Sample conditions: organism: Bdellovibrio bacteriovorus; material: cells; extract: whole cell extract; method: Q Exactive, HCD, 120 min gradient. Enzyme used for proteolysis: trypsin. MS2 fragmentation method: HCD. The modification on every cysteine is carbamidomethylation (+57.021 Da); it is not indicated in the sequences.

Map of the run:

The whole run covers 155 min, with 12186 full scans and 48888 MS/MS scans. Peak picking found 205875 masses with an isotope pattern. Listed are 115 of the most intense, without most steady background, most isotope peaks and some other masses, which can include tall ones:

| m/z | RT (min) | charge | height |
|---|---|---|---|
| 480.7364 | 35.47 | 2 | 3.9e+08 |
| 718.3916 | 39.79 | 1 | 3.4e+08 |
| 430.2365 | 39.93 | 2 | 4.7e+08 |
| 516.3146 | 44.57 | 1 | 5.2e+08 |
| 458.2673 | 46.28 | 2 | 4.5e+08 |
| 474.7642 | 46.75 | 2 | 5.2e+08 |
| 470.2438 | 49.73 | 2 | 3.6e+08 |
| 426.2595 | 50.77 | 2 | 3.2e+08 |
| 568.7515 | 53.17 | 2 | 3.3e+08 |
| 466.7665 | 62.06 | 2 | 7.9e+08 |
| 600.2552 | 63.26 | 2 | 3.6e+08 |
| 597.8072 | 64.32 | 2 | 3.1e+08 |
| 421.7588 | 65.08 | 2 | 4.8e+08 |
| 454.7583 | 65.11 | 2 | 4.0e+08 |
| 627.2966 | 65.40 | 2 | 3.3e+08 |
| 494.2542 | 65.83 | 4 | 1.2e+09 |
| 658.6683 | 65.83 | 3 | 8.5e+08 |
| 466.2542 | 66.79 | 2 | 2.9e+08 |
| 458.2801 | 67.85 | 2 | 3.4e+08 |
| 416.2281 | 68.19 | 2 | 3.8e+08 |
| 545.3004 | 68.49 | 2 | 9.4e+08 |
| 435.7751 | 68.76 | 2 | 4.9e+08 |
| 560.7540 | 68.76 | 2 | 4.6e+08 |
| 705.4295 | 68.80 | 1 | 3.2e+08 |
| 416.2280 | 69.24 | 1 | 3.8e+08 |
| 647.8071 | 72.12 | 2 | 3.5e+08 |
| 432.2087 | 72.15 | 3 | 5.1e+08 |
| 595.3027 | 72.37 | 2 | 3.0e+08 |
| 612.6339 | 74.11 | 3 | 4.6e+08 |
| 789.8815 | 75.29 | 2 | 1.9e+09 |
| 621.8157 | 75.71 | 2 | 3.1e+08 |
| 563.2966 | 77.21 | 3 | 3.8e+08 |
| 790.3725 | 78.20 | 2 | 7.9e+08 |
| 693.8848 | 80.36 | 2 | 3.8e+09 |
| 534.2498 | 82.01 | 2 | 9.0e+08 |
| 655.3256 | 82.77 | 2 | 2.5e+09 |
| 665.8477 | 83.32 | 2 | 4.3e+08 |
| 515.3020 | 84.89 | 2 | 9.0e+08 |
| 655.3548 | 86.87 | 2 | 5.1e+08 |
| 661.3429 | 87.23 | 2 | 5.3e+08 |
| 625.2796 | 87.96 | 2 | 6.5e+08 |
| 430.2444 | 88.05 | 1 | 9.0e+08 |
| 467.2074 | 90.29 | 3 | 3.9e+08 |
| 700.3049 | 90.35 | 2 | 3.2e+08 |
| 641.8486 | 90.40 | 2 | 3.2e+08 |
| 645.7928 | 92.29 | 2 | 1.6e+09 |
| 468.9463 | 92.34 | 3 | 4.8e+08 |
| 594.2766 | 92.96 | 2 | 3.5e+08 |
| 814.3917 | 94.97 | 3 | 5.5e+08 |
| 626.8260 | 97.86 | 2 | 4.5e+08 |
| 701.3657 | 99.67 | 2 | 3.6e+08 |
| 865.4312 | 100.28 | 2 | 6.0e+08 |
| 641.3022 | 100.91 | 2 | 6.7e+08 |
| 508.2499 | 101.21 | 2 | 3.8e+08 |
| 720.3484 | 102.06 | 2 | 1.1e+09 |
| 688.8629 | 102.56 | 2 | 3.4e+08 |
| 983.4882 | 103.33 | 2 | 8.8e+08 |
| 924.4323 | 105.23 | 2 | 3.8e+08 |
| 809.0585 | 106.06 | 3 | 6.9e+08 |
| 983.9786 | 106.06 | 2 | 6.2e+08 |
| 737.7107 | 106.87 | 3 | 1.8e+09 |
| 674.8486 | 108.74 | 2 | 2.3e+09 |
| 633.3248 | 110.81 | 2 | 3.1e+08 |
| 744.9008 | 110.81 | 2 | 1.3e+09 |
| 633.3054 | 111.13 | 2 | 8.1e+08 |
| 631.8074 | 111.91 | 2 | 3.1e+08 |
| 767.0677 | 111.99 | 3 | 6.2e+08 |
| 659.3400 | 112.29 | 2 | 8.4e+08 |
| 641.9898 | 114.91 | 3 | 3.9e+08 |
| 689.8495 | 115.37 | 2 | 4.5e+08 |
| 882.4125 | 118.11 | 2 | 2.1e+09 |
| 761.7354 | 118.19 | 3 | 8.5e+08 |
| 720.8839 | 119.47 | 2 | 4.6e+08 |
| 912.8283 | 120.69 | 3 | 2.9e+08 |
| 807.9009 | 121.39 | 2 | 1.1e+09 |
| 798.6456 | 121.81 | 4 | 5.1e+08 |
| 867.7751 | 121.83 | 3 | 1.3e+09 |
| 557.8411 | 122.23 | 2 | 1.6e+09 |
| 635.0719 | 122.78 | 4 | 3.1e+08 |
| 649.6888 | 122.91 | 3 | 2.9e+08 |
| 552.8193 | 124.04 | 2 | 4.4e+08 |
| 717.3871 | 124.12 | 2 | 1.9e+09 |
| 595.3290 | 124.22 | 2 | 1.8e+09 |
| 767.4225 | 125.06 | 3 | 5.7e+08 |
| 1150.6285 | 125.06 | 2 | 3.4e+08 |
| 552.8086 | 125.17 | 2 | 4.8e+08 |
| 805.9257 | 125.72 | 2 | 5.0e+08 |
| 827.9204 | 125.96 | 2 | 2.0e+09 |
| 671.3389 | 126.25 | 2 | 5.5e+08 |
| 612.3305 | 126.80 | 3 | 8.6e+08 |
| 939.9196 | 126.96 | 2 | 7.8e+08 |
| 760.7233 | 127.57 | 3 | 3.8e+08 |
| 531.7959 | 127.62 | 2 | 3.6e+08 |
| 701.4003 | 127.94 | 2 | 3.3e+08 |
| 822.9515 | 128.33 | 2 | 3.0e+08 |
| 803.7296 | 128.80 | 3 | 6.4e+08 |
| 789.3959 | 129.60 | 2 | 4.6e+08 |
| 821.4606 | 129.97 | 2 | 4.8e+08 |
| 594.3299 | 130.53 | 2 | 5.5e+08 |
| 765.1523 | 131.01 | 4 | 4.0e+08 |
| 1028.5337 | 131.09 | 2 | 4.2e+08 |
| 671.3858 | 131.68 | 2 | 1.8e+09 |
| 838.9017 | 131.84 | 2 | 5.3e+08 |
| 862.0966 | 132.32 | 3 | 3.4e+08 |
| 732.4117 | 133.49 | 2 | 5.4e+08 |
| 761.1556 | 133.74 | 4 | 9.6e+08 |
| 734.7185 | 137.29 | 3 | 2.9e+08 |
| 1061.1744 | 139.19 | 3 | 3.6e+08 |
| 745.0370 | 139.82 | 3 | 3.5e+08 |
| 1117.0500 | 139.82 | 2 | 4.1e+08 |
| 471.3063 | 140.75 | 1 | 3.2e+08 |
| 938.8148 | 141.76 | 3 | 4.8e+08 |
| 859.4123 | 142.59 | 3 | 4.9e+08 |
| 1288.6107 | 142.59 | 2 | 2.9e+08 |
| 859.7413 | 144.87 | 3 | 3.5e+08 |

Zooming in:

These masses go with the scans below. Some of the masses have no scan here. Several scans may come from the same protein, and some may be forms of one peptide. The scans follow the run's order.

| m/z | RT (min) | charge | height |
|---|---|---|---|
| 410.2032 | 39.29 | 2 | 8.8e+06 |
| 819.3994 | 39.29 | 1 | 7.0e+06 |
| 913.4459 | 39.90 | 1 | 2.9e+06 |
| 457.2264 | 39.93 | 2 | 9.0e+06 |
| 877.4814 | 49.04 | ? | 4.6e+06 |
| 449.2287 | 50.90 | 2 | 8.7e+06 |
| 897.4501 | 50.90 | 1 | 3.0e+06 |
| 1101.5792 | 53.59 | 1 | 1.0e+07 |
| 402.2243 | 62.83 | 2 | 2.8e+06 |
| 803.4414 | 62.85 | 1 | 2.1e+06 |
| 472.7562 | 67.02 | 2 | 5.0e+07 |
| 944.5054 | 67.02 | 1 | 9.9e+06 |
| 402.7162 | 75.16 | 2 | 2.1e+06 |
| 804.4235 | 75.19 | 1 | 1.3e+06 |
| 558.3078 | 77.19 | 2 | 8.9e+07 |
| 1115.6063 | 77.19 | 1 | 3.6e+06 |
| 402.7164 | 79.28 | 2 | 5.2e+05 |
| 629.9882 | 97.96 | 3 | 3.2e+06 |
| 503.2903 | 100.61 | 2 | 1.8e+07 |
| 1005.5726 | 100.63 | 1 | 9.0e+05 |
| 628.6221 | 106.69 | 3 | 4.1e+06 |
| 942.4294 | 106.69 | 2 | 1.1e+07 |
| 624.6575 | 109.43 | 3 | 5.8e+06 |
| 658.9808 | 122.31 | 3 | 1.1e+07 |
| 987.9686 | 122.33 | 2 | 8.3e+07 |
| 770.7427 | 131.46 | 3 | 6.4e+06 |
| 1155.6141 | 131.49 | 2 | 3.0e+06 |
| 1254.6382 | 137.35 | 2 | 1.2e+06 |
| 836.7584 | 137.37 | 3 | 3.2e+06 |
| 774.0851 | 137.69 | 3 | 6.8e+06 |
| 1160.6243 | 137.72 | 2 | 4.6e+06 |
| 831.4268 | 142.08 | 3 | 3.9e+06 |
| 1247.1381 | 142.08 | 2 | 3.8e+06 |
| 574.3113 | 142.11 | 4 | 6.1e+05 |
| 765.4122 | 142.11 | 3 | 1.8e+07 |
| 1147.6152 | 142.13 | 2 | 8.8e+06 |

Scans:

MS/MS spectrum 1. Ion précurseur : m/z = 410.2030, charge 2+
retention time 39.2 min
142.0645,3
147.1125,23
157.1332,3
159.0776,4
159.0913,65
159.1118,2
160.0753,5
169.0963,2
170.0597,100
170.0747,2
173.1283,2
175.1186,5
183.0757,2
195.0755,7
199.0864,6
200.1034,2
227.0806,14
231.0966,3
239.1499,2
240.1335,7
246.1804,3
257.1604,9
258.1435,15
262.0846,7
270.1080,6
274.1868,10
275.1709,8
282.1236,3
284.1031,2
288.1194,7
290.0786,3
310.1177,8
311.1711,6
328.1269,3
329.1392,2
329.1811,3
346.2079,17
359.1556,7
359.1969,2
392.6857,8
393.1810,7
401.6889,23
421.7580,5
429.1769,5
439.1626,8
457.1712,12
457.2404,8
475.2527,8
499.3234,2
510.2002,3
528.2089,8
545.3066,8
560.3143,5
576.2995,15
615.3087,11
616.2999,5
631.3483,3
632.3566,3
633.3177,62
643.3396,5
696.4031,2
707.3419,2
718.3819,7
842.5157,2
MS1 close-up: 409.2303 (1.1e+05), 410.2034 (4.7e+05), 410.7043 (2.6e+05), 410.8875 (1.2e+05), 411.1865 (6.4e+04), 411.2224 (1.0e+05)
Fragment matches: 147.1125 (y1), 275.1709 (y2), 346.2079 (y3), 475.2527 (y4), 576.2995 (y5), 633.3177 (y6), 257.1604 (y2-H2O), 258.1435 (y2-NH3), 329.1811 (y3-NH3), 457.2404 (y4-H2O), 615.3087 (y6-H2O), 401.6889 (p-NH3(2+)), 159.0776 (int GT), 200.1034 (int AQ), 231.0966 (int TE), 270.1080 (int GTE-H2O), 288.1194 (int GTE), 359.1556 (int GTEA), 159.0913 (imm. W)
Possible sequences: {"WGTEAQK": 0.99}

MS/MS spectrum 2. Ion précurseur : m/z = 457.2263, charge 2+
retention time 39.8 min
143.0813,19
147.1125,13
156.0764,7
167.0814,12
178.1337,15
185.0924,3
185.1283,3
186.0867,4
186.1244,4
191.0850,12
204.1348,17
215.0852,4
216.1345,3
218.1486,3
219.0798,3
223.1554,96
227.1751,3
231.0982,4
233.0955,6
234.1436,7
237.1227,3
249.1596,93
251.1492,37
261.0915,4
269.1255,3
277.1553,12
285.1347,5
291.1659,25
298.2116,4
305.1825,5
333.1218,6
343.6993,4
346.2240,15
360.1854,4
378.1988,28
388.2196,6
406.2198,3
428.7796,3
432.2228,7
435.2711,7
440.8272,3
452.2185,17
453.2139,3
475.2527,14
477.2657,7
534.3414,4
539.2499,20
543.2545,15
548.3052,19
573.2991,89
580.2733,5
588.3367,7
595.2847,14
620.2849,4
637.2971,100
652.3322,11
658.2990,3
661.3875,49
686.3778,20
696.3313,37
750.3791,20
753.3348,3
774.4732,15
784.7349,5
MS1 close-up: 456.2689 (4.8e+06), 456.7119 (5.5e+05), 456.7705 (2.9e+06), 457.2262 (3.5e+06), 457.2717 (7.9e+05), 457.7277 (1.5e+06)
Fragment matches: 147.1125 (y1), 234.1436 (y2), 305.1825 (y3), 452.2185 (y4), 580.2733 (y5), 637.2971 (y6), 750.3791 (y7), 277.1553 (b2), 216.1345 (y2-H2O), 388.2196 (y4-CH4SO), 573.2991 (y6-CH4SO), 686.3778 (y7-CH4SO), 249.1596 (a2), 333.1218 (int GQM[+15.9949])
Possible sequences: {"YLGQM[+15.9949]ASK": 0.99}
Further peaks fit a co-eluting peptide: HIIAVSSGK [z=2] - 204.1348 (y2), 251.1492 (b2), 291.1659 (y3), 378.1988 (y4), 435.2711 (b4), 477.2657 (y5), 534.3414 (b5), 548.3052 (y6), 661.3875 (y7), 774.4732 (y8)

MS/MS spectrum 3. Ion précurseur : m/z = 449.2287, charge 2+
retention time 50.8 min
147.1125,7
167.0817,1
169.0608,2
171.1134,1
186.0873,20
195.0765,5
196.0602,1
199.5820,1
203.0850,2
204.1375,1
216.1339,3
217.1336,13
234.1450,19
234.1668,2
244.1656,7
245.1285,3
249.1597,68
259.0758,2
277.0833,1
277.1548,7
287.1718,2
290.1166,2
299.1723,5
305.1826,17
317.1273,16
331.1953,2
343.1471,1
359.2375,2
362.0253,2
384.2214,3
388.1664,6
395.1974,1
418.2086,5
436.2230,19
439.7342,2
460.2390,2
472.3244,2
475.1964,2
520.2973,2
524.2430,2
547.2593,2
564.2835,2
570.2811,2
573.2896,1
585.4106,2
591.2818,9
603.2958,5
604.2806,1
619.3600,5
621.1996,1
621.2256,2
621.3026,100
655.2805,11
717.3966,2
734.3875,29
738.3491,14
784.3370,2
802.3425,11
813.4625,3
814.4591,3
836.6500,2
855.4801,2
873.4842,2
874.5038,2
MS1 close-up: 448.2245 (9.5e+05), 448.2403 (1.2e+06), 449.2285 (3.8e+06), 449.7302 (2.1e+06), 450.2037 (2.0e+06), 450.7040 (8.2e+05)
Compared with scan 2, the neutral mass is about 16.00 Da lighter. The peaks in common include that scan's b2, y1, y2 and y3. Shifted by that mass: scan 2's y4 to 436.2230, y5 to 564.2835, y6 to 621.3026, y7 to 734.3875.
Fragment matches: 147.1125 (y1), 234.1450 (y2), 305.1826 (y3), 436.2230 (y4), 564.2835 (y5), 621.3026 (y6), 734.3875 (y7), 277.1548 (b2), 216.1339 (y2-H2O), 287.1718 (y3-H2O), 418.2086 (y4-H2O), 547.2593 (y5-NH3), 603.2958 (y6-H2O), 604.2806 (y6-NH3), 249.1597 (a2), 171.1134 (int LG), 186.0873 (int GQ), 203.0850 (int MA), 290.1166 (int MAS), 299.1723 (int LGQ), 317.1273 (int GQM), 388.1664 (int GQMA)
Possible sequences: {"YLGQMASK": 0.99}

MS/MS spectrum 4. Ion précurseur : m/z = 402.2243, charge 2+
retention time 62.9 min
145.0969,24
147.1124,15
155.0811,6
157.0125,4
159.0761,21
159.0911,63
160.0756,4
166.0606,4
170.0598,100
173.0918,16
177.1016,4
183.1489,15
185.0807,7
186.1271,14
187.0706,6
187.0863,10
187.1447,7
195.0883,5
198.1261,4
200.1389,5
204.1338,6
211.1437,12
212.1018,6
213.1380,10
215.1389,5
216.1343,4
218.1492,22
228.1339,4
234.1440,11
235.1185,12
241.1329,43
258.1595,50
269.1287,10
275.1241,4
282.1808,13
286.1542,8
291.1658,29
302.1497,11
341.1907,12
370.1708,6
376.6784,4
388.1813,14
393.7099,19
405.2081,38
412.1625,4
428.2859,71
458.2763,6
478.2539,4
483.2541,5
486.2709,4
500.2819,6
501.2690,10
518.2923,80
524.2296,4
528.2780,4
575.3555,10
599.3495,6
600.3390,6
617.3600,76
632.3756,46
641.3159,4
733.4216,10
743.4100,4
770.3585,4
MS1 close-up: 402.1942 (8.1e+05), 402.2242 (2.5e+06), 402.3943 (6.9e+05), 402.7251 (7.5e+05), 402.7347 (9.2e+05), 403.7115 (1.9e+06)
Fragment matches: 147.1124 (y1), 234.1440 (y2), 291.1658 (y3), 405.2081 (y4), 518.2923 (y5), 617.3600 (y6), 286.1542 (b2), 216.1343 (y2-H2O), 388.1813 (y4-NH3), 500.2819 (y5-H2O), 501.2690 (y5-NH3), 599.3495 (y6-H2O), 600.3390 (y6-NH3), 258.1595 (a2), 393.7099 (p-NH3(2+)), 200.1389 (int LN-CO), 228.1339 (int LN), 159.0911 (imm. W)
Possible sequences: {"WVLNGSK": 0.99}

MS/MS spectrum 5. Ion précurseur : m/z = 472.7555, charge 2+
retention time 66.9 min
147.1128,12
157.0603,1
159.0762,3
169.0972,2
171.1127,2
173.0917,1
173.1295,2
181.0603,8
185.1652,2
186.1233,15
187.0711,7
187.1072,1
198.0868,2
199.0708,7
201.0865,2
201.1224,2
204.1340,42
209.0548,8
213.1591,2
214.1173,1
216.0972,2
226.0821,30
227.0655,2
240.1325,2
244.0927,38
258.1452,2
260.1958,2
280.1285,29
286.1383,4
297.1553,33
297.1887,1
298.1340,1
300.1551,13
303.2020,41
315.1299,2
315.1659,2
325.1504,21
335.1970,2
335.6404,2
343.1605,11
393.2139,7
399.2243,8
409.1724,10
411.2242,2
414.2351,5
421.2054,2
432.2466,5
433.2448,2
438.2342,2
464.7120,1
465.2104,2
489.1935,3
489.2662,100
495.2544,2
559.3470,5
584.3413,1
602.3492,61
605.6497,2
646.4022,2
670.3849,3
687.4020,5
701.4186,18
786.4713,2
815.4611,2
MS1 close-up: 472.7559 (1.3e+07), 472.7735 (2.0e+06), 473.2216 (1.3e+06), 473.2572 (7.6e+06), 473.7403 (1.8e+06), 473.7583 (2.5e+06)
Fragment matches: 147.1128 (y1), 204.1340 (y2), 303.2020 (y3), 432.2466 (y4), 489.2662 (y5), 602.3492 (y6), 701.4186 (y7), 815.4611 (y8), 244.0927 (b2), 343.1605 (b3), 186.1233 (y2-H2O), 187.1072 (y2-NH3), 414.2351 (y4-H2O), 584.3413 (y6-H2O), 399.2243 (y8-H2O(2+)), 226.0821 (b2-H2O), 227.0655 (b2-NH3), 325.1504 (b3-H2O), 438.2342 (b4-H2O), 495.2544 (b5-H2O), 216.0972 (a2), 315.1659 (a3), 171.1127 (int LG), 185.1652 (int VL-CO), 187.0711 (int GE), 213.1591 (int VL), 214.1173 (int NV), 286.1383 (int GEV), 300.1551 (int LGE)
Possible sequences: {"ENVLGEVGK": 0.99}
Further peaks fit a co-eluting peptide: GTVQADILK [z=2] - 159.0762 (b2), 258.1452 (b3), 260.1958 (y2), 559.3470 (y5), 687.4020 (y6), 786.4713 (y7)

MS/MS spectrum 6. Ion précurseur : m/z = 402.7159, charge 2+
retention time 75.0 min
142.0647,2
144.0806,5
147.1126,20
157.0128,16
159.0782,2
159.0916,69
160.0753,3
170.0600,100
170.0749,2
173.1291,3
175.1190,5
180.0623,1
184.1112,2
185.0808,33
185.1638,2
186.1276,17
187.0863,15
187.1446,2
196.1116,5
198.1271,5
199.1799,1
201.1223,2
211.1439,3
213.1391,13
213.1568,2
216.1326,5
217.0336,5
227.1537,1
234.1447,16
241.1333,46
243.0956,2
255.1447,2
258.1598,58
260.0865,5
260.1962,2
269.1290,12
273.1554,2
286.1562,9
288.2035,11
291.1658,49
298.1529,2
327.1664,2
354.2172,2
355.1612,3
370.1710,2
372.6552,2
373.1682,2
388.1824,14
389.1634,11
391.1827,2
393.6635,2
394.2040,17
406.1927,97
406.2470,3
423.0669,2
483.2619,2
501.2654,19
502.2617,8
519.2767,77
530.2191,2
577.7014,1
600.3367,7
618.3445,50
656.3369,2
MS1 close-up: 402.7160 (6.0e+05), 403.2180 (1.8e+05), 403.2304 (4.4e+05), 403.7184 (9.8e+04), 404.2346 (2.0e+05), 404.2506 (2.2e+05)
Against scan 4, this peptide measures about 0.98 Da heavier. Recurring here: scan 4's b2, y1, y2 and y3. Moved by the same mass: that scan's y4 to 406.1927, y5 to 519.2767, y6 to 618.3445.
Fragment matches: 147.1126 (y1), 234.1447 (y2), 291.1658 (y3), 406.1927 (y4), 519.2767 (y5), 618.3445 (y6), 286.1562 (b2), 216.1326 (y2-H2O), 273.1554 (y3-H2O), 388.1824 (y4-H2O), 389.1634 (y4-NH3), 501.2654 (y5-H2O), 600.3367 (y6-H2O), 258.1598 (a2), 394.2040 (p-NH3(2+)), 260.0865 (int N[+0.9840]GS), 373.1682 (int LN[+0.9840]GS), 159.0916 (imm. W)
Possible sequences: {"WVLN[+0.9840]GSK": 0.99}

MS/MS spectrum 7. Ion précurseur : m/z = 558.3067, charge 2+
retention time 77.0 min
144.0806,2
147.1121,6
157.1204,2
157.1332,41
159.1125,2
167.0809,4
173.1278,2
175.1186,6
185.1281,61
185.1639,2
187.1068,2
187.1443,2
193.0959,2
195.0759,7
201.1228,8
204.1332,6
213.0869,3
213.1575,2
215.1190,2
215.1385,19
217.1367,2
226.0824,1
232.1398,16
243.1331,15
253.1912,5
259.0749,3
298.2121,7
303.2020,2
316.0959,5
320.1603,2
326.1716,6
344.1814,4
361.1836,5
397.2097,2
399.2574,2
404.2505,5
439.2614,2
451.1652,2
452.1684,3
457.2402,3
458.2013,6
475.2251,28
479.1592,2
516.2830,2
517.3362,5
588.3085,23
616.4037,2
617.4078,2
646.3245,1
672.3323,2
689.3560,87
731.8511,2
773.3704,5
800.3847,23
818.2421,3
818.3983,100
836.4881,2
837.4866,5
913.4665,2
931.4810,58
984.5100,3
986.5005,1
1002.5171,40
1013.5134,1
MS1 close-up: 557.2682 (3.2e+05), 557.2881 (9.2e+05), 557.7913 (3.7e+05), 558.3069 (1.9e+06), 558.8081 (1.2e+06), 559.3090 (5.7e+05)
Fragment matches: 175.1186 (y1), 232.1398 (y2), 361.1836 (y3), 475.2251 (y4), 588.3085 (y5), 689.3560 (y6), 818.3983 (y7), 931.4810 (y8), 1002.5171 (y9), 185.1281 (b2), 298.2121 (b3), 458.2013 (y4-NH3), 672.3323 (y6-NH3), 800.3847 (y7-H2O), 913.4665 (y8-H2O), 457.2402 (y8-H2O(2+)), 984.5100 (y9-H2O), 157.1332 (a2), 187.1443 (int TL-CO), 215.1385 (int TL), 243.1331 (int IE), 326.1716 (int IET-H2O), 344.1814 (int IET)
Possible sequences: {"IAIETLNEGR": 0.99}

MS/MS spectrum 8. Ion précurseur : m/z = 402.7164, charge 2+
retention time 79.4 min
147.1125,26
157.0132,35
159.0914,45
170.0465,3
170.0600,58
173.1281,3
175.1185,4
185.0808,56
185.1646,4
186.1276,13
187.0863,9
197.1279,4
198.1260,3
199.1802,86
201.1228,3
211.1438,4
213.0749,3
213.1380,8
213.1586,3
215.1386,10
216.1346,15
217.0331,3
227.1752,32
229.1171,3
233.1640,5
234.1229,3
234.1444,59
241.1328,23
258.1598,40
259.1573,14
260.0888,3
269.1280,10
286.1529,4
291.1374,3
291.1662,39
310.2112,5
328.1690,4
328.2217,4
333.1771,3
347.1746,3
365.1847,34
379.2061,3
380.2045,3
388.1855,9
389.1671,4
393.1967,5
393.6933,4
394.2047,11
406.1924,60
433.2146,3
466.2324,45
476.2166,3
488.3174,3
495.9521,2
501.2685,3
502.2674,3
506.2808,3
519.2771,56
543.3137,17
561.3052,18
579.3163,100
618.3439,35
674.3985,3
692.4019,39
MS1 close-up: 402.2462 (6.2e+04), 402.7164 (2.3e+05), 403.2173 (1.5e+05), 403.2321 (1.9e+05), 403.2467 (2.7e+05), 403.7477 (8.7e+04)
Same precursor as scan 6, but 4 min later. Shared peaks include scan 6's b2, y1, y2, y3, y4, y5 and y6.
Fragment matches: 147.1125 (y1), 234.1444 (y2), 291.1662 (y3), 406.1924 (y4), 519.2771 (y5), 618.3439 (y6), 286.1529 (b2), 216.1346 (y2-H2O), 388.1855 (y4-H2O), 389.1671 (y4-NH3), 501.2685 (y5-H2O), 258.1598 (a2), 394.2047 (p-NH3(2+)), 260.0888 (int N[+0.9840]GS), 159.0914 (imm. W)
Possible sequences: {"WVLN[+0.9840]GSK": 0.99}

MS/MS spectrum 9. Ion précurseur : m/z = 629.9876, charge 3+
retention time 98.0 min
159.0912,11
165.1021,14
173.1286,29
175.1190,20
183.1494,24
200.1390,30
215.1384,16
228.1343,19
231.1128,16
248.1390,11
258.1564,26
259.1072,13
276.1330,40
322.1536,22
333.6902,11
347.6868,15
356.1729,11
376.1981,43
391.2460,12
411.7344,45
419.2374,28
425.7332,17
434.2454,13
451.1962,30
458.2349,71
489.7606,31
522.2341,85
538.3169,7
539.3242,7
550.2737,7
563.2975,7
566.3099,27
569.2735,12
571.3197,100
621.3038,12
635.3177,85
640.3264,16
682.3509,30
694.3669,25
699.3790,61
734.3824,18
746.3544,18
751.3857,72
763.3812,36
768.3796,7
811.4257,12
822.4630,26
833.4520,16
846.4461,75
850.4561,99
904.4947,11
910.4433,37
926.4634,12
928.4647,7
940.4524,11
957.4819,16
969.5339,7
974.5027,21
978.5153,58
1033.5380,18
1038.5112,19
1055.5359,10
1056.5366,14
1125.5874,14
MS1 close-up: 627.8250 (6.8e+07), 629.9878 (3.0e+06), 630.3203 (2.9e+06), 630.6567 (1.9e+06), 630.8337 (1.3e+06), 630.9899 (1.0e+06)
Fragment matches: 175.1190 (y1), 322.1536 (y2), 451.1962 (y3), 522.2341 (y4), 635.3177 (y5), 763.3812 (y6), 910.4433 (y7), 1038.5112 (y8), 419.2374 (b4), 566.3099 (b5), 694.3669 (b6), 347.6868 (b6(2+)), 751.3857 (b7), 376.1981 (b7(2+)), 850.4561 (b8), 425.7332 (b8(2+)), 978.5153 (b9), 489.7606 (b9(2+)), 1125.5874 (b10), 563.2975 (b10(2+)), 258.1564 (y2-CH4SO), 458.2349 (y4-CH4SO), 571.3197 (y5-CH4SO), 699.3790 (y6-CH4SO), 746.3544 (y6-NH3), 846.4461 (y7-CH4SO), 974.5027 (y8-CH4SO), 183.1494 (a2), 391.2460 (a4), 538.3169 (a5), 822.4630 (a8), 200.1390 (int VQ-CO), 228.1343 (int VQ), 248.1390 (int FQ-CO), 276.1330 (int FQ), 356.1729 (int AHF)
Possible sequences: {"PIAHFQGVQFQLAEM[+15.9949]R": 0.99}

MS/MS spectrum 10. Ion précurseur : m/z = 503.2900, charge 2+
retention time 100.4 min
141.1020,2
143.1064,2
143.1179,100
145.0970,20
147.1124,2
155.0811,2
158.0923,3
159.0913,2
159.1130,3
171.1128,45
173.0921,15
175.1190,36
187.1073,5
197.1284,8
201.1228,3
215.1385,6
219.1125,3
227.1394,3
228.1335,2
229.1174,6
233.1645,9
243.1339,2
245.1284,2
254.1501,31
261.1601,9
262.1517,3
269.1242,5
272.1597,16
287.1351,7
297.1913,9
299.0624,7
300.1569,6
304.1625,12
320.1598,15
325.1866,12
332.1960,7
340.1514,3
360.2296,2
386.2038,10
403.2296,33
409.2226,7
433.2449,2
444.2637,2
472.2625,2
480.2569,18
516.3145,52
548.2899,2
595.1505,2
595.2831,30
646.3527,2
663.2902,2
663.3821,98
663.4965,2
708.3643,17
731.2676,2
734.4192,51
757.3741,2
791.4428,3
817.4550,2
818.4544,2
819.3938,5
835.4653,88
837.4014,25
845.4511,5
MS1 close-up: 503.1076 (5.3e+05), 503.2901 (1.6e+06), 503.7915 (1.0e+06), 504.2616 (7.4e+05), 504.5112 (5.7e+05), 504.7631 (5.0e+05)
Fragment matches: 175.1190 (y1), 304.1625 (y2), 403.2296 (y3), 516.3145 (y4), 663.3821 (y5), 332.1960 (y5(2+)), 734.4192 (y6), 835.4653 (y7), 171.1128 (b2), 272.1597 (b3), 158.0923 (y1-NH3), 287.1351 (y2-NH3), 386.2038 (y3-NH3), 646.3527 (y5-NH3), 817.4550 (y7-H2O), 254.1501 (b3-H2O), 325.1866 (b4-H2O), 143.1179 (a2), 145.0970 (int TA-CO), 155.0811 (int TA-H2O), 173.0921 (int TA), 197.1284 (int IT-H2O), 201.1228 (int VE-CO), 215.1385 (int IT), 219.1125 (int AF), 229.1174 (int VE), 233.1645 (int FI-CO), 261.1601 (int FI), 320.1598 (int TAF), 360.2296 (int FIV), 433.2449 (int ITAF)
Possible sequences: {"GITAFIVER": 0.99}

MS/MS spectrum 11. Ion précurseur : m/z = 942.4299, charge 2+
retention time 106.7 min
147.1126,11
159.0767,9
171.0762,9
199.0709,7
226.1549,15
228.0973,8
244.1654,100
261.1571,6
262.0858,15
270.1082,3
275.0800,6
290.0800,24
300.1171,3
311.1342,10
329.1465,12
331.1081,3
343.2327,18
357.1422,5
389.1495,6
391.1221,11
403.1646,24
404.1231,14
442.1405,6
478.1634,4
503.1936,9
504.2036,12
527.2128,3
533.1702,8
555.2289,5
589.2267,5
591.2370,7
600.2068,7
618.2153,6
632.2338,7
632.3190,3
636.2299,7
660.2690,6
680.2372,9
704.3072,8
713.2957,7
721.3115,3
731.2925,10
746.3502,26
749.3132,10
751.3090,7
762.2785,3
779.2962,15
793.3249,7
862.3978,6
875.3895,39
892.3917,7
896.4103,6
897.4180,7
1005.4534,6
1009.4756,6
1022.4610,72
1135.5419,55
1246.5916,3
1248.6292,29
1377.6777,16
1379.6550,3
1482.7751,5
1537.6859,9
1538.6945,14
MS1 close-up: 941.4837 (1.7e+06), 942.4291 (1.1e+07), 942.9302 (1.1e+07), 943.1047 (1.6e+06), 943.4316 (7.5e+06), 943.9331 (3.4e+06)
Fragment matches: 147.1126 (y1), 244.1654 (y2), 343.2327 (y3), 746.3502 (y6), 875.3895 (y7), 1022.4610 (y8), 1135.5419 (y9), 1248.6292 (y10), 1377.6777 (y11), 159.0767 (b2), 636.2299 (b6), 749.3132 (b7), 862.3978 (b8), 226.1549 (y2-H2O), 228.0973 (b3-H2O), 329.1465 (b4-H2O), 618.2153 (b6-H2O), 262.0858 (int TC), 275.0800 (int NC), 290.0800 (int CE), 389.1495 (int CEV), 403.1646 (int CEL), 404.1231 (int ENC), 478.1634 (int STCE), 503.1936 (int NCEV), 533.1702 (int ENCE)
Possible sequences: {"ASSTCELLFENCEVPK": 0.99}

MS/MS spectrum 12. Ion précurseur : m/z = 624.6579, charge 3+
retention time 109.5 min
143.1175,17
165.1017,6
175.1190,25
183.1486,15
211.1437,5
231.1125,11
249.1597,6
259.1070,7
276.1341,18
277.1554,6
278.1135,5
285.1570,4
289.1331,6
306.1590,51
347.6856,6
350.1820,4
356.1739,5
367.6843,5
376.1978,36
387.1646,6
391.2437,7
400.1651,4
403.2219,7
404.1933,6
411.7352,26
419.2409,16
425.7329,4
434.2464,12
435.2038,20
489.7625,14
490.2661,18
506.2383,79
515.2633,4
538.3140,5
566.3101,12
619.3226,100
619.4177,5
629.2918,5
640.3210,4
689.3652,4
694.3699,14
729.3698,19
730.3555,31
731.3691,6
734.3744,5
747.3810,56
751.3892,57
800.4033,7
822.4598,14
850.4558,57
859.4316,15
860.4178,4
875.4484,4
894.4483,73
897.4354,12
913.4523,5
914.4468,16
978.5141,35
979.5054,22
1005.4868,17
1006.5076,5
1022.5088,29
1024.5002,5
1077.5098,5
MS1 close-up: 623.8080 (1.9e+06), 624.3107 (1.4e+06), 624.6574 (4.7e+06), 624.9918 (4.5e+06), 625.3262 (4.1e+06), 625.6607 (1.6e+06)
Relative to scan 9, this peptide measures about 15.99 Da lighter. Recurring here: that scan's b6(2+), b7, b7(2+), b8, b8(2+), b9, b9(2+) and y1. Shifted by that mass: scan 9's y2 to 306.1590, y3 to 435.2038, y4 to 506.2383, y5 to 619.3226, y6 to 747.3810.
Fragment matches: 175.1190 (y1), 306.1590 (y2), 435.2038 (y3), 506.2383 (y4), 619.3226 (y5), 747.3810 (y6), 894.4483 (y7), 1022.5088 (y8), 211.1437 (b2), 419.2409 (b4), 566.3101 (b5), 694.3699 (b6), 347.6856 (b6(2+)), 751.3892 (b7), 376.1978 (b7(2+)), 850.4558 (b8), 425.7329 (b8(2+)), 978.5141 (b9), 489.7625 (b9(2+)), 289.1331 (y2-NH3), 729.3698 (y6-H2O), 730.3555 (y6-NH3), 1005.4868 (y8-NH3), 367.6843 (b7-NH3(2+)), 183.1486 (a2), 391.2437 (a4), 538.3140 (a5), 822.4598 (a8), 276.1341 (int FQ), 285.1570 (int QGV), 356.1739 (int AHF), 404.1933 (int QFQ)
Possible sequences: {"PIAHFQGVQFQLAEMR": 0.99}

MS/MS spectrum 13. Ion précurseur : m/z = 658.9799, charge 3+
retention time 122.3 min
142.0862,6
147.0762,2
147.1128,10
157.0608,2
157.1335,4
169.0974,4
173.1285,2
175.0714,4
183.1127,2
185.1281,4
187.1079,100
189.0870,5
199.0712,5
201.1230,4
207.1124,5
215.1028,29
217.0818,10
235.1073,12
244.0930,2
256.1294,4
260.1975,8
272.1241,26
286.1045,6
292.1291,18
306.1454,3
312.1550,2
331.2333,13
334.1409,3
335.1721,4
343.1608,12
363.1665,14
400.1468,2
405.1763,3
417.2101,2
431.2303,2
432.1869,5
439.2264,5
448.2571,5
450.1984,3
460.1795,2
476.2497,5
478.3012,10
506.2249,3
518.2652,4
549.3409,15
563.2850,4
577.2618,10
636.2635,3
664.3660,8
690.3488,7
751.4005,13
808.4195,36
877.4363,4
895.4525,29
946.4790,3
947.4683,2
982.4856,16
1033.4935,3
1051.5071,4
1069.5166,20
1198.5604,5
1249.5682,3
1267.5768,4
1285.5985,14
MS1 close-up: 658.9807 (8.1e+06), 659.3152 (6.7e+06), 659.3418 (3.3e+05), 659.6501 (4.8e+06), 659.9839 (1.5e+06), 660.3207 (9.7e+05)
Fragment matches: 147.1128 (y1), 260.1975 (y2), 331.2333 (y3), 478.3012 (y4), 549.3409 (y5), 664.3660 (y6), 751.4005 (y7), 808.4195 (y8), 895.4525 (y9), 982.4856 (y10), 1069.5166 (y11), 1198.5604 (y12), 1285.5985 (y13), 215.1028 (b2), 272.1241 (b3), 343.1608 (b4), 506.2249 (b5), 577.2618 (b6), 690.3488 (b7), 877.4363 (y9-H2O), 439.2264 (y9-H2O(2+)), 1051.5071 (y11-H2O), 1267.5768 (y13-H2O), 187.1079 (a2), 147.0762 (int SS-CO), 157.0608 (int SS-H2O), 157.1335 (int AL-CO), 173.1285 (int LS-CO), 175.0714 (int SS), 183.1127 (int LS-H2O), 185.1281 (int AL), 189.0870 (int SE-CO), 199.0712 (int SE-H2O), 201.1230 (int LS), 207.1124 (int AY-CO), 217.0818 (int SE), 235.1073 (int AY), 292.1291 (int GAY), 306.1454 (int AYA), 334.1409 (int DAF), 363.1665 (int GAYA), 405.1763 (int DAFA)
Possible sequences: {"DVGAYALSESSSGSDAFALK": 0.99}

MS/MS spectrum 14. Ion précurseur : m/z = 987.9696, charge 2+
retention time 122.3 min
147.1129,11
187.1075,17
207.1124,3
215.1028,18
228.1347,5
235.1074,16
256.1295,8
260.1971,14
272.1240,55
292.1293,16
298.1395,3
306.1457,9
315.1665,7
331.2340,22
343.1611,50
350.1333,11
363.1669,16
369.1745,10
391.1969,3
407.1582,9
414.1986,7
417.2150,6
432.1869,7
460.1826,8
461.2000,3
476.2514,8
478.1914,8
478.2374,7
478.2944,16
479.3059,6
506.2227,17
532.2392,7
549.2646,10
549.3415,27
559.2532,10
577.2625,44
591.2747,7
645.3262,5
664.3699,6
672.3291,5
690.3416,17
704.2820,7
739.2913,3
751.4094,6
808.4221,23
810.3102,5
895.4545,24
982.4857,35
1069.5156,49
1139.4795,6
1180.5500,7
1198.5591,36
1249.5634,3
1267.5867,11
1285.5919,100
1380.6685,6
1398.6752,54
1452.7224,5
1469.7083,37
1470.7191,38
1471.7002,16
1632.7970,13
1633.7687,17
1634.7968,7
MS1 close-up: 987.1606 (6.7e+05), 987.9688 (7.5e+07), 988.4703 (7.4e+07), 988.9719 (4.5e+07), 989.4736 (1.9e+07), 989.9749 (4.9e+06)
The same neutral mass as scan 13, at another charge and at about the same time. Shared peaks include scan 13's y5, y6, y8, y9, y10, y11, y12 and y13.
Fragment matches: 147.1129 (y1), 260.1971 (y2), 331.2340 (y3), 549.3415 (y5), 664.3699 (y6), 808.4221 (y8), 895.4545 (y9), 982.4857 (y10), 1069.5156 (y11), 1198.5591 (y12), 1285.5919 (y13), 1398.6752 (y14), 1469.7083 (y15), 215.1028 (b2), 272.1240 (b3), 343.1611 (b4), 506.2227 (b5), 577.2625 (b6), 690.3416 (b7), 1180.5500 (y12-H2O), 591.2747 (y12-NH3(2+)), 1267.5867 (y13-H2O), 1380.6685 (y14-H2O), 559.2532 (b6-H2O), 672.3291 (b7-H2O), 187.1075 (a2), 315.1665 (a4), 549.2646 (a6), 207.1124 (int AY-CO), 228.1347 (int VGA), 235.1074 (int AY), 292.1293 (int GAY), 306.1457 (int AYA), 363.1669 (int GAYA), 391.1969 (int VGAY), 1470.7191 (y15 13C)
Possible sequences: {"DVGAYALSESSSGSDAFALK": 0.99}

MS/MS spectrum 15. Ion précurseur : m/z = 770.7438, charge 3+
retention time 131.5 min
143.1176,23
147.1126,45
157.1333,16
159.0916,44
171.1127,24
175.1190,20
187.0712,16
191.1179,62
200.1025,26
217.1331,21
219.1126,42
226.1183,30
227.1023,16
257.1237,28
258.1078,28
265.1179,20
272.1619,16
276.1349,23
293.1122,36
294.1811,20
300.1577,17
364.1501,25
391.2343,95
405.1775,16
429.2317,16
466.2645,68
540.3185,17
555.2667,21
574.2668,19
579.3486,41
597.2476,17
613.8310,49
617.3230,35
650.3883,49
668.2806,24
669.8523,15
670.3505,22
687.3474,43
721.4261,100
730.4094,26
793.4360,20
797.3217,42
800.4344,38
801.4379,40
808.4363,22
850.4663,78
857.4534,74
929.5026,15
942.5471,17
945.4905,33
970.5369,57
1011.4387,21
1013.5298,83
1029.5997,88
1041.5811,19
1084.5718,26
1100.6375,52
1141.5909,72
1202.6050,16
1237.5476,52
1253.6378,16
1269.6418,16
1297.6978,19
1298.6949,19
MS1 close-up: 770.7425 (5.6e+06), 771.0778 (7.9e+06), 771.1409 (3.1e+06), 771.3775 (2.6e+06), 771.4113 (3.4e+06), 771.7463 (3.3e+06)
Fragment matches: 147.1126 (y1), 466.2645 (y4), 579.3486 (y5), 650.3883 (y6), 721.4261 (y7), 850.4663 (y8), 1013.5298 (y9), 1084.5718 (y10), 1141.5909 (y11), 1269.6418 (y12), 171.1127 (b2), 540.3185 (b6), 687.3474 (b7), 800.4344 (b8), 857.4534 (b9), 970.5369 (b10), 1041.5811 (b11), 1297.6978 (b14), 391.2343 (y3-H2O), 143.1176 (a2), 942.5471 (a10), 200.1025 (int AQ), 257.1237 (int GAQ), 265.1179 (int YE-CO), 293.1122 (int YE), 364.1501 (int AYE), 1298.6949 (b14 13C)
Possible sequences: {"IGIGAQM[+15.9949]IGIAQGAYEAALGYVK": 0.99}

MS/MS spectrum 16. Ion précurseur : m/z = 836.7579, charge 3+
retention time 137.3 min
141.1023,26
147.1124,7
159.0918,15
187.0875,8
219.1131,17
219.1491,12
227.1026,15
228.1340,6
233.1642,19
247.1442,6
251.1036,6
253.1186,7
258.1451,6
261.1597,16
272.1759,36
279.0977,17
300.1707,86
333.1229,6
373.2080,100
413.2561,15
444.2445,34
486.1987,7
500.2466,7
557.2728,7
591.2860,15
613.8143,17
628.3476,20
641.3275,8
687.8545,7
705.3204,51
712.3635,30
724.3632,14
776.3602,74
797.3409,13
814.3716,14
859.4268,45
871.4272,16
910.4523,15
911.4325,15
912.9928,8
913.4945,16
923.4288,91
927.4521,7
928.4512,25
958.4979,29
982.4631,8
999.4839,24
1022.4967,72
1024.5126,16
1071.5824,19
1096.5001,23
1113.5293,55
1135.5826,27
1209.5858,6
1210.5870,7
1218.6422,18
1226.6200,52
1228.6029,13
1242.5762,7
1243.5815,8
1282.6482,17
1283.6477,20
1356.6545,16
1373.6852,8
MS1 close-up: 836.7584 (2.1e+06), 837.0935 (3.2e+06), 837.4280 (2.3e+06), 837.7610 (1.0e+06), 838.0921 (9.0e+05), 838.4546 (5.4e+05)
Fragment matches: 147.1124 (y1), 373.2080 (y3), 444.2445 (y4), 591.2860 (y5), 705.3204 (y6), 776.3602 (y7), 923.4288 (y8), 1022.4967 (y9), 1135.5826 (y10), 1282.6482 (y11), 300.1707 (b2), 413.2561 (b3), 628.3476 (b5), 928.4512 (b8), 999.4839 (b9), 1113.5293 (b10), 1226.6200 (b11), 1373.6852 (b12), 258.1451 (y2-H2O), 641.3275 (y6-CH4SO), 712.3635 (y7-CH4SO), 859.4268 (y8-CH4SO), 958.4979 (y9-CH4SO), 1071.5824 (y10-CH4SO), 911.4325 (b8-NH3), 982.4631 (b9-NH3), 1096.5001 (b10-NH3), 1209.5858 (b11-NH3), 1356.6545 (b12-NH3), 272.1759 (a2), 219.1131 (int FA), 219.1491 (int VF-CO), 227.1026 (int PE), 228.1340 (int NI), 233.1642 (int IF-CO), 247.1442 (int VF), 261.1597 (int IF), 333.1229 (int ANM[+15.9949]), 159.0918 (imm. W), 1210.5870 (b11-NH3 13C), 1283.6477 (y11 13C)
Possible sequences: {"LWITNGNEANIFIVFANM[+15.9949]APEK": 0.99}

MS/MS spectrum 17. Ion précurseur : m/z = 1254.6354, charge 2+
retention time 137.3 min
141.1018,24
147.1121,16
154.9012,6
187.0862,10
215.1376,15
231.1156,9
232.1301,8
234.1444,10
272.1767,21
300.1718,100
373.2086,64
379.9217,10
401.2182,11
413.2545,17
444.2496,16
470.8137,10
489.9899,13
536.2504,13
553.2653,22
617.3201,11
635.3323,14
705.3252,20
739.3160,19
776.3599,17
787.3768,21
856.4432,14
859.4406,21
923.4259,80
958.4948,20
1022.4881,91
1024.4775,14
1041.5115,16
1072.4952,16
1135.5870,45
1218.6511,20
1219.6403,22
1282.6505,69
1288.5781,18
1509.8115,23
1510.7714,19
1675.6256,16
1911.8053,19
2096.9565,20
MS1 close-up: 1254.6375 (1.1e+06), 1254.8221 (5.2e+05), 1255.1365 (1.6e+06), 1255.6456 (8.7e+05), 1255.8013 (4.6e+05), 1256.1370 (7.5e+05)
Same neutral mass as scan 16, in a different charge state and at about the same time. The peaks in common include that scan's y3, y4, y6, y7, y8, y9, y10 and y11.
Fragment matches: 147.1121 (y1), 373.2086 (y3), 444.2496 (y4), 705.3252 (y6), 776.3599 (y7), 923.4259 (y8), 1022.4881 (y9), 1135.5870 (y10), 1282.6505 (y11), 300.1718 (b2), 413.2545 (b3), 958.4948 (y9-CH4SO), 1218.6511 (y11-CH4SO), 272.1767 (a2), 215.1376 (int IT), 401.2182 (int WIT)
Possible sequences: {"LWITNGNEANIFIVFANM[+15.9949]APEK": 0.99}

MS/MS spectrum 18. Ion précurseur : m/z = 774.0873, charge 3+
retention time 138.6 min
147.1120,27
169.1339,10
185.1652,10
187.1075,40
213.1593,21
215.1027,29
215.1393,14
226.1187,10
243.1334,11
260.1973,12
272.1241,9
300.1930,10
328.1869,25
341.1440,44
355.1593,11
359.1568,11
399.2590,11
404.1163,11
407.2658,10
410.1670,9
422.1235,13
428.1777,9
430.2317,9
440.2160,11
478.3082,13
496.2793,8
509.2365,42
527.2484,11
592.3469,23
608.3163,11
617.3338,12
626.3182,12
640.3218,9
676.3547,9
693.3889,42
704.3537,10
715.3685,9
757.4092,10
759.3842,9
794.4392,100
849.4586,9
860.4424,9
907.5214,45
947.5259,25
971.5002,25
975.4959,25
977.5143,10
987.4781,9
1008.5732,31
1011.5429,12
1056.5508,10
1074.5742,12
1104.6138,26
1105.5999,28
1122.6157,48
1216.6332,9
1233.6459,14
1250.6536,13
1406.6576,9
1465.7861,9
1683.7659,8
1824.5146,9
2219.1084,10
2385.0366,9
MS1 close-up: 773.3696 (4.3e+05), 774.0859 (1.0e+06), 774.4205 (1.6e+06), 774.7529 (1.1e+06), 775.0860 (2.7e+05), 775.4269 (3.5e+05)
Fragment matches: 147.1120 (y1), 260.1973 (y2), 407.2658 (y3), 478.3082 (y4), 592.3469 (y5), 693.3889 (y6), 794.4392 (y7), 907.5214 (y8), 1008.5732 (y9), 1122.6157 (y10), 215.1027 (b2), 272.1241 (b3), 359.1568 (b4), 757.4092 (b8), 971.5002 (b10), 496.2793 (y9-NH3(2+)), 1104.6138 (y10-H2O), 1105.5999 (y10-NH3), 1233.6459 (y11-NH3), 617.3338 (y11-NH3(2+)), 341.1440 (b4-H2O), 440.2160 (b5-H2O), 527.2484 (b6-H2O), 626.3182 (b7-H2O), 187.1075 (a2), 185.1652 (int VL-CO), 213.1593 (int VL), 215.1393 (int TL), 300.1930 (int SVL), 328.1869 (int LVD), 399.2590 (int VSVL), 430.2317 (int NTLT)
Possible sequences: {"VDGSVSVLVDVQNTLTTNAFLK": 0.99}

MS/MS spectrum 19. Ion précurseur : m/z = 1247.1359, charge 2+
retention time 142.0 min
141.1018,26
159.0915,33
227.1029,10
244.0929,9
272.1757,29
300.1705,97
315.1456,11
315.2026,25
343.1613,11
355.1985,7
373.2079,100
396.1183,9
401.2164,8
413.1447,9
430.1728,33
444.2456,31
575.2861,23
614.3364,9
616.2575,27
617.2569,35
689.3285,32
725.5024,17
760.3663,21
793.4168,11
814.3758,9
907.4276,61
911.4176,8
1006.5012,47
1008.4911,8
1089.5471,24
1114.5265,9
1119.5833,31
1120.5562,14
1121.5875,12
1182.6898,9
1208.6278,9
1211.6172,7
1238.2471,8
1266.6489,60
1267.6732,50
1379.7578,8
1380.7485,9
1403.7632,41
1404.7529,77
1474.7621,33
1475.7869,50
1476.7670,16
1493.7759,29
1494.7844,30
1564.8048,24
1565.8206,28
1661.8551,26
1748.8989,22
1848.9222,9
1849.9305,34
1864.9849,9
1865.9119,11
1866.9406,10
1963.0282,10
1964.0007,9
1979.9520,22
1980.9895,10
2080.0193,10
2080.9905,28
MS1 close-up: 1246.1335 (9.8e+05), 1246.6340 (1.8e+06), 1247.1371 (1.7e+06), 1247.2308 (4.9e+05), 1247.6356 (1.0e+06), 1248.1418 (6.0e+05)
Fragment matches: 373.2079 (y3), 444.2456 (y4), 575.2861 (y5), 689.3285 (y6), 760.3663 (y7), 907.4276 (y8), 1006.5012 (y9), 1119.5833 (y10), 1266.6489 (y11), 1493.7759 (y13), 1564.8048 (y14), 1865.9119 (y17), 1979.9520 (y18), 2080.9905 (y19), 300.1705 (b2), 1114.5265 (b10), 355.1985 (y3-H2O), 1476.7670 (y13-NH3), 911.4176 (b8-H2O), 272.1757 (a2), 227.1029 (int PE), 401.2164 (int WIT), 159.0915 (imm. W), 1494.7844 (y13 13C), 1565.8206 (y14 13C)
Possible sequences: {"LWITNGN[+0.9840]EANIFIVFANMAPEK": 0.45, "LWITN[+0.9840]GNEANIFIVFANMAPEK": 0.30, "LWITNGNEAN[+0.9840]IFIVFANMAPEK": 0.10, "LWITNGNEANIFIVFANMAPEK selected as M+1": 0.05}

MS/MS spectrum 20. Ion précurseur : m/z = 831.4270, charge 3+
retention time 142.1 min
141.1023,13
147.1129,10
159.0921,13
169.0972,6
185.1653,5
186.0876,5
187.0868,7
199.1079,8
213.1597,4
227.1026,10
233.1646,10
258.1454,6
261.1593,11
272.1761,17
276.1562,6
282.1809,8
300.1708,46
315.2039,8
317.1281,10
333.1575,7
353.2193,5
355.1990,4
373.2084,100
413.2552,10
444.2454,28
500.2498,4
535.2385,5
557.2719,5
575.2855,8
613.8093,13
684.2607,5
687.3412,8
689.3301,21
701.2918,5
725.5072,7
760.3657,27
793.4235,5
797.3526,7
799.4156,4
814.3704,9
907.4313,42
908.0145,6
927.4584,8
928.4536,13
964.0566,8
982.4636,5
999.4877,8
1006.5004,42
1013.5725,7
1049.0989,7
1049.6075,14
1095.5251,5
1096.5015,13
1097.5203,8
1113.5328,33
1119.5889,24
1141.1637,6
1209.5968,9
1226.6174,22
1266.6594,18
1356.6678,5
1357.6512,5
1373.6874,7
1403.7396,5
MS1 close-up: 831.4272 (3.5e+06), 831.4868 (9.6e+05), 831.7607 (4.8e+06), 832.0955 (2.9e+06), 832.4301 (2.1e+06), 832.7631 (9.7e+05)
Against scan 16, this peptide measures about 15.99 Da lighter. The peaks in common include scan 16's b8, b9, b10, b11, b12, y1, y3 and y4. Shifted by that mass: that scan's y5 to 575.2855, y6 to 689.3301, y7 to 760.3657, y8 to 907.4313, y9 to 1006.5004.
Fragment matches: 147.1129 (y1), 276.1562 (y2), 373.2084 (y3), 444.2454 (y4), 575.2855 (y5), 689.3301 (y6), 760.3657 (y7), 907.4313 (y8), 1006.5004 (y9), 1119.5889 (y10), 1266.6594 (y11), 300.1708 (b2), 413.2552 (b3), 799.4156 (b7), 928.4536 (b8), 999.4877 (b9), 1113.5328 (b10), 1226.6174 (b11), 1373.6874 (b12), 258.1454 (y2-H2O), 355.1990 (y3-H2O), 557.2719 (y5-H2O), 982.4636 (b9-NH3), 1095.5251 (b10-H2O), 1096.5015 (b10-NH3), 1209.5968 (b11-NH3), 1356.6678 (b12-NH3), 272.1761 (a2), 141.1023 (int AP-CO), 169.0972 (int AP), 185.1653 (int IV-CO), 186.0876 (int AN), 199.1079 (int PE-CO), 213.1597 (int IV), 227.1026 (int PE), 233.1646 (int IF-CO), 261.1593 (int IF), 317.1281 (int ANM), 333.1575 (int FAN), 159.0921 (imm. W)
Possible sequences: {"LWITNGNEANIFIVFANMAPEK": 0.99}

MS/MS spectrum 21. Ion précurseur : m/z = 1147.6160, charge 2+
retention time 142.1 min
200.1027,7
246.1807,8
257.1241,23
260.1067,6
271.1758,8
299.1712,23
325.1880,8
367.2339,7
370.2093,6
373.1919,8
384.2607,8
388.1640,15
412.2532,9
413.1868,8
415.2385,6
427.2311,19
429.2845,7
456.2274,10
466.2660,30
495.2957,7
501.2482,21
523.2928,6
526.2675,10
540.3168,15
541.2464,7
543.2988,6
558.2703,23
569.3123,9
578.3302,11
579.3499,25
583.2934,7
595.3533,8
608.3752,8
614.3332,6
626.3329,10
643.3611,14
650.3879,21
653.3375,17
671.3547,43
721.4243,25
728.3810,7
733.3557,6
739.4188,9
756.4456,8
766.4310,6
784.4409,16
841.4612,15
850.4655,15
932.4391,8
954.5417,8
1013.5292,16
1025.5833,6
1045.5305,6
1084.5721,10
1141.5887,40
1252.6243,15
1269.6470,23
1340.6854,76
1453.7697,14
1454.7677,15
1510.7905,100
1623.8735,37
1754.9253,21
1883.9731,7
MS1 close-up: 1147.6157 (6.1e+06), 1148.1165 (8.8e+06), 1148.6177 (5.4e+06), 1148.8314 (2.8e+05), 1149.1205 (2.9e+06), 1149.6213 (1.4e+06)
Against scan 15, this peptide measures about 15.99 Da lighter. The peaks in common include scan 15's y5, y6, y7, y8, y9, y10, y11 and y12. Moved by the same mass: that scan's b7 to 671.3547, b8 to 784.4409, b9 to 841.4612, b10 to 954.5417, b11 to 1025.5833.
Fragment matches: 246.1807 (y2), 466.2660 (y4), 579.3499 (y5), 650.3879 (y6), 721.4243 (y7), 850.4655 (y8), 1013.5292 (y9), 1084.5721 (y10), 1141.5887 (y11), 1269.6470 (y12), 1340.6854 (y13), 1453.7697 (y14), 1510.7905 (y15), 1623.8735 (y16), 1754.9253 (y17), 412.2532 (b5), 540.3168 (b6), 671.3547 (b7), 784.4409 (b8), 841.4612 (b9), 954.5417 (b10), 1025.5833 (b11), 1252.6243 (y12-NH3), 523.2928 (b6-NH3), 653.3375 (b7-H2O), 766.4310 (b8-H2O), 384.2607 (a5), 643.3611 (a7), 756.4456 (a8), 200.1027 (int AQ), 257.1241 (int GAQ), 260.1067 (int QM), 299.1712 (int GIGA), 370.2093 (int IGAQ), 373.1919 (int QMI), 388.1640 (int GAQM), 415.2385 (int MIGI), 1454.7677 (y14 13C)
Possible sequences: {"IGIGAQMIGIAQGAYEAALGYVK": 0.99}

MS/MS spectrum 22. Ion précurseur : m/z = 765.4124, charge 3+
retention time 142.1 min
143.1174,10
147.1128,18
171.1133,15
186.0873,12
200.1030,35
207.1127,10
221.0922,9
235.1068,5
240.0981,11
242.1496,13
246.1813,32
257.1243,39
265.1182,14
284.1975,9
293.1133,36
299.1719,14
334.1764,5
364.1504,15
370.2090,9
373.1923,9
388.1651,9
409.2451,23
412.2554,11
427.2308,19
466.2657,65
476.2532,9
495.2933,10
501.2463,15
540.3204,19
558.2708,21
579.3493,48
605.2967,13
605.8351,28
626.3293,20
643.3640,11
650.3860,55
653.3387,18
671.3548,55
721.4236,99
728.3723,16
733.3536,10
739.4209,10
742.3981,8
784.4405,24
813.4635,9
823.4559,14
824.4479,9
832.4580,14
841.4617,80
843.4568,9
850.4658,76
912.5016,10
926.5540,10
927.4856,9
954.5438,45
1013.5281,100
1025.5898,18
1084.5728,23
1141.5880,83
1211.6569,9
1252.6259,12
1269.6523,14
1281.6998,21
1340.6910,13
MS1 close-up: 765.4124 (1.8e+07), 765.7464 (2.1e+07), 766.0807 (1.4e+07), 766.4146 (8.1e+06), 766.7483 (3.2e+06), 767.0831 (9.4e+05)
The same neutral mass as scan 21, at another charge and at about the same time. The peaks in common include that scan's y6, y7, y8, y9, y10, y11, y12 and y13.
Fragment matches: 147.1128 (y1), 246.1813 (y2), 409.2451 (y3), 466.2657 (y4), 579.3493 (y5), 650.3860 (y6), 721.4236 (y7), 850.4658 (y8), 1013.5281 (y9), 1084.5728 (y10), 1141.5880 (y11), 1269.6523 (y12), 1340.6910 (y13), 171.1133 (b2), 284.1975 (b3), 412.2554 (b5), 540.3204 (b6), 671.3548 (b7), 784.4405 (b8), 841.4617 (b9), 954.5438 (b10), 1025.5898 (b11), 1281.6998 (b14), 832.4580 (y8-H2O), 1252.6259 (y12-NH3), 626.3293 (y12-H2O(2+)), 653.3387 (b7-H2O), 823.4559 (b9-H2O), 143.1174 (a2), 643.3640 (a7), 813.4635 (a9), 926.5540 (a10), 186.0873 (int QG), 200.1030 (int AQ), 207.1127 (int AY-CO), 221.0922 (int GY), 235.1068 (int AY), 242.1496 (int IGA), 257.1243 (int GAQ), 265.1182 (int YE-CO), 293.1133 (int YE), 299.1719 (int GIGA), 334.1764 (int LGY), 364.1504 (int AYE), 370.2090 (int IGAQ), 373.1923 (int QMI), 388.1651 (int GAQM)
Possible sequences: {"IGIGAQMIGIAQGAYEAALGYVK": 0.99}

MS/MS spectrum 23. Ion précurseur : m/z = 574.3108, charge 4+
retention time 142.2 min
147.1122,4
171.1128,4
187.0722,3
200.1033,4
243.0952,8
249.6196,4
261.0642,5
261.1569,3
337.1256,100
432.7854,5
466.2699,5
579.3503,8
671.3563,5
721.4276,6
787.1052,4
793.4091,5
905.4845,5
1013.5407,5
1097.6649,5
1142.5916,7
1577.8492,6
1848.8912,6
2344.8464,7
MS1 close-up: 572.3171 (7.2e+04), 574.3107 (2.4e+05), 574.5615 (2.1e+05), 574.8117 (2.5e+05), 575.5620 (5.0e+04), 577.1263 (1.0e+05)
Same neutral mass as scan 22, at another charge and at about the same time. Shared peaks include scan 22's b2, b7, y1, y4, y5, y7 and y9.
Fragment matches: 147.1122 (y1), 466.2699 (y4), 579.3503 (y5), 721.4276 (y7), 1013.5407 (y9), 171.1128 (b2), 671.3563 (b7)
Possible sequences: {"IGIGAQMIGIAQGAYEAALGYVK": 0.90}

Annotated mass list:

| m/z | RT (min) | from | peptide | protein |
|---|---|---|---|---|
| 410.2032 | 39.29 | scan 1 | WGTEAQK | Short/branched chain specific acyl-CoA dehydrogenase, mitochondrial (Q6MLN4) |
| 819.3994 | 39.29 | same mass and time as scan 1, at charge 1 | WGTEAQK | Short/branched chain specific acyl-CoA dehydrogenase, mitochondrial (Q6MLN4) |
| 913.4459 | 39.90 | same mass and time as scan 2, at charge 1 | YLGQM[+15.9949]ASK | Short/branched chain specific acyl-CoA dehydrogenase, mitochondrial (Q6MLN4) |
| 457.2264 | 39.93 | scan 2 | YLGQM[+15.9949]ASK | Short/branched chain specific acyl-CoA dehydrogenase, mitochondrial (Q6MLN4) |
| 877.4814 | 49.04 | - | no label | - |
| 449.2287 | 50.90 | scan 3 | YLGQMASK | Short/branched chain specific acyl-CoA dehydrogenase, mitochondrial (Q6MLN4) |
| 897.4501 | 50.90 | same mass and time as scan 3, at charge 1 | YLGQMASK | Short/branched chain specific acyl-CoA dehydrogenase, mitochondrial (Q6MLN4) |
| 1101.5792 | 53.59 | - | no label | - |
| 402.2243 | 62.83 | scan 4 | WVLNGSK | Short/branched chain specific acyl-CoA dehydrogenase, mitochondrial (Q6MLN4) |
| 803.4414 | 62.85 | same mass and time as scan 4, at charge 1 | WVLNGSK | Short/branched chain specific acyl-CoA dehydrogenase, mitochondrial (Q6MLN4) |
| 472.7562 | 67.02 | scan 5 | ENVLGEVGK | Short/branched chain specific acyl-CoA dehydrogenase, mitochondrial (Q6MLN4) |
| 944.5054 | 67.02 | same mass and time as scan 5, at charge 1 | ENVLGEVGK | Short/branched chain specific acyl-CoA dehydrogenase, mitochondrial (Q6MLN4) |
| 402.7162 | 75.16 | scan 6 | WVLN[+0.9840]GSK | Short/branched chain specific acyl-CoA dehydrogenase, mitochondrial (Q6MLN4) |
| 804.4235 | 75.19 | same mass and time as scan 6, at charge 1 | WVLN[+0.9840]GSK | Short/branched chain specific acyl-CoA dehydrogenase, mitochondrial (Q6MLN4) |
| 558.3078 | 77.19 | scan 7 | IAIETLNEGR | Short/branched chain specific acyl-CoA dehydrogenase, mitochondrial (Q6MLN4) |
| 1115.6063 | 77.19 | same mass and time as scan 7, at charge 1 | IAIETLNEGR | Short/branched chain specific acyl-CoA dehydrogenase, mitochondrial (Q6MLN4) |
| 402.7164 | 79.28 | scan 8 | WVLN[+0.9840]GSK | Short/branched chain specific acyl-CoA dehydrogenase, mitochondrial (Q6MLN4) |
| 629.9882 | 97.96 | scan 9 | PIAHFQGVQFQLAEM[+15.9949]R | Short/branched chain specific acyl-CoA dehydrogenase, mitochondrial (Q6MLN4) |
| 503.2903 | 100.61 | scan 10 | GITAFIVER | Short/branched chain specific acyl-CoA dehydrogenase, mitochondrial (Q6MLN4) |
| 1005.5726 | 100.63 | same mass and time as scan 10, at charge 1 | GITAFIVER | Short/branched chain specific acyl-CoA dehydrogenase, mitochondrial (Q6MLN4) |
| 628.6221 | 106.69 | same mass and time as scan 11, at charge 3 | ASSTCELLFENCEVPK | Short/branched chain specific acyl-CoA dehydrogenase, mitochondrial (Q6MLN4) |
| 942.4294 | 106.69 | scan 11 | ASSTCELLFENCEVPK | Short/branched chain specific acyl-CoA dehydrogenase, mitochondrial (Q6MLN4) |
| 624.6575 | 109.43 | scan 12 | PIAHFQGVQFQLAEMR | Short/branched chain specific acyl-CoA dehydrogenase, mitochondrial (Q6MLN4) |
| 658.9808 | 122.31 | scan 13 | DVGAYALSESSSGSDAFALK | Short/branched chain specific acyl-CoA dehydrogenase, mitochondrial (Q6MLN4) |
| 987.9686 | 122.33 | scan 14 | DVGAYALSESSSGSDAFALK | Short/branched chain specific acyl-CoA dehydrogenase, mitochondrial (Q6MLN4) |
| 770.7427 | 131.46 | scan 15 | IGIGAQM[+15.9949]IGIAQGAYEAALGYVK | Short/branched chain specific acyl-CoA dehydrogenase, mitochondrial (Q6MLN4) |
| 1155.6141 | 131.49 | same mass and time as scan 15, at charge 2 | IGIGAQM[+15.9949]IGIAQGAYEAALGYVK | Short/branched chain specific acyl-CoA dehydrogenase, mitochondrial (Q6MLN4) |
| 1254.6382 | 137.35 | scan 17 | LWITNGNEANIFIVFANM[+15.9949]APEK | Short/branched chain specific acyl-CoA dehydrogenase, mitochondrial (Q6MLN4) |
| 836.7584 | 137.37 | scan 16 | LWITNGNEANIFIVFANM[+15.9949]APEK | Short/branched chain specific acyl-CoA dehydrogenase, mitochondrial (Q6MLN4) |
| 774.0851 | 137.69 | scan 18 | VDGSVSVLVDVQNTLTTNAFLK | Short/branched chain specific acyl-CoA dehydrogenase, mitochondrial (Q6MLN4) |
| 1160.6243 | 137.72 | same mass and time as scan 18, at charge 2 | VDGSVSVLVDVQNTLTTNAFLK | Short/branched chain specific acyl-CoA dehydrogenase, mitochondrial (Q6MLN4) |
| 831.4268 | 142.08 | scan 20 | LWITNGNEANIFIVFANMAPEK | Short/branched chain specific acyl-CoA dehydrogenase, mitochondrial (Q6MLN4) |
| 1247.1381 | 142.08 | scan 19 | LWITNGN[+0.9840]EANIFIVFANMAPEK (uncertain) | Short/branched chain specific acyl-CoA dehydrogenase, mitochondrial (Q6MLN4) |
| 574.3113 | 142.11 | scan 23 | IGIGAQMIGIAQGAYEAALGYVK | Short/branched chain specific acyl-CoA dehydrogenase, mitochondrial (Q6MLN4) |
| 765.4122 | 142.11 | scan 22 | IGIGAQMIGIAQGAYEAALGYVK | Short/branched chain specific acyl-CoA dehydrogenase, mitochondrial (Q6MLN4) |
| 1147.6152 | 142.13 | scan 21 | IGIGAQMIGIAQGAYEAALGYVK | Short/branched chain specific acyl-CoA dehydrogenase, mitochondrial (Q6MLN4) |

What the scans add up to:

- Scans 1, 2, 3, 4, 5, 6, 7, 8, 9, 10, 11, 12, 13, 14, 15, 16, 17, 18, 19, 20, 21, 22 and 23: 12 peptides of Short/branched chain specific acyl-CoA dehydrogenase, mitochondrial (Bd1973, Q6MLN4). These scans cover residues 88-116, 119-146, 156-184, 188-196, 214-238, 242-274 and 282-297 of its 388 residues.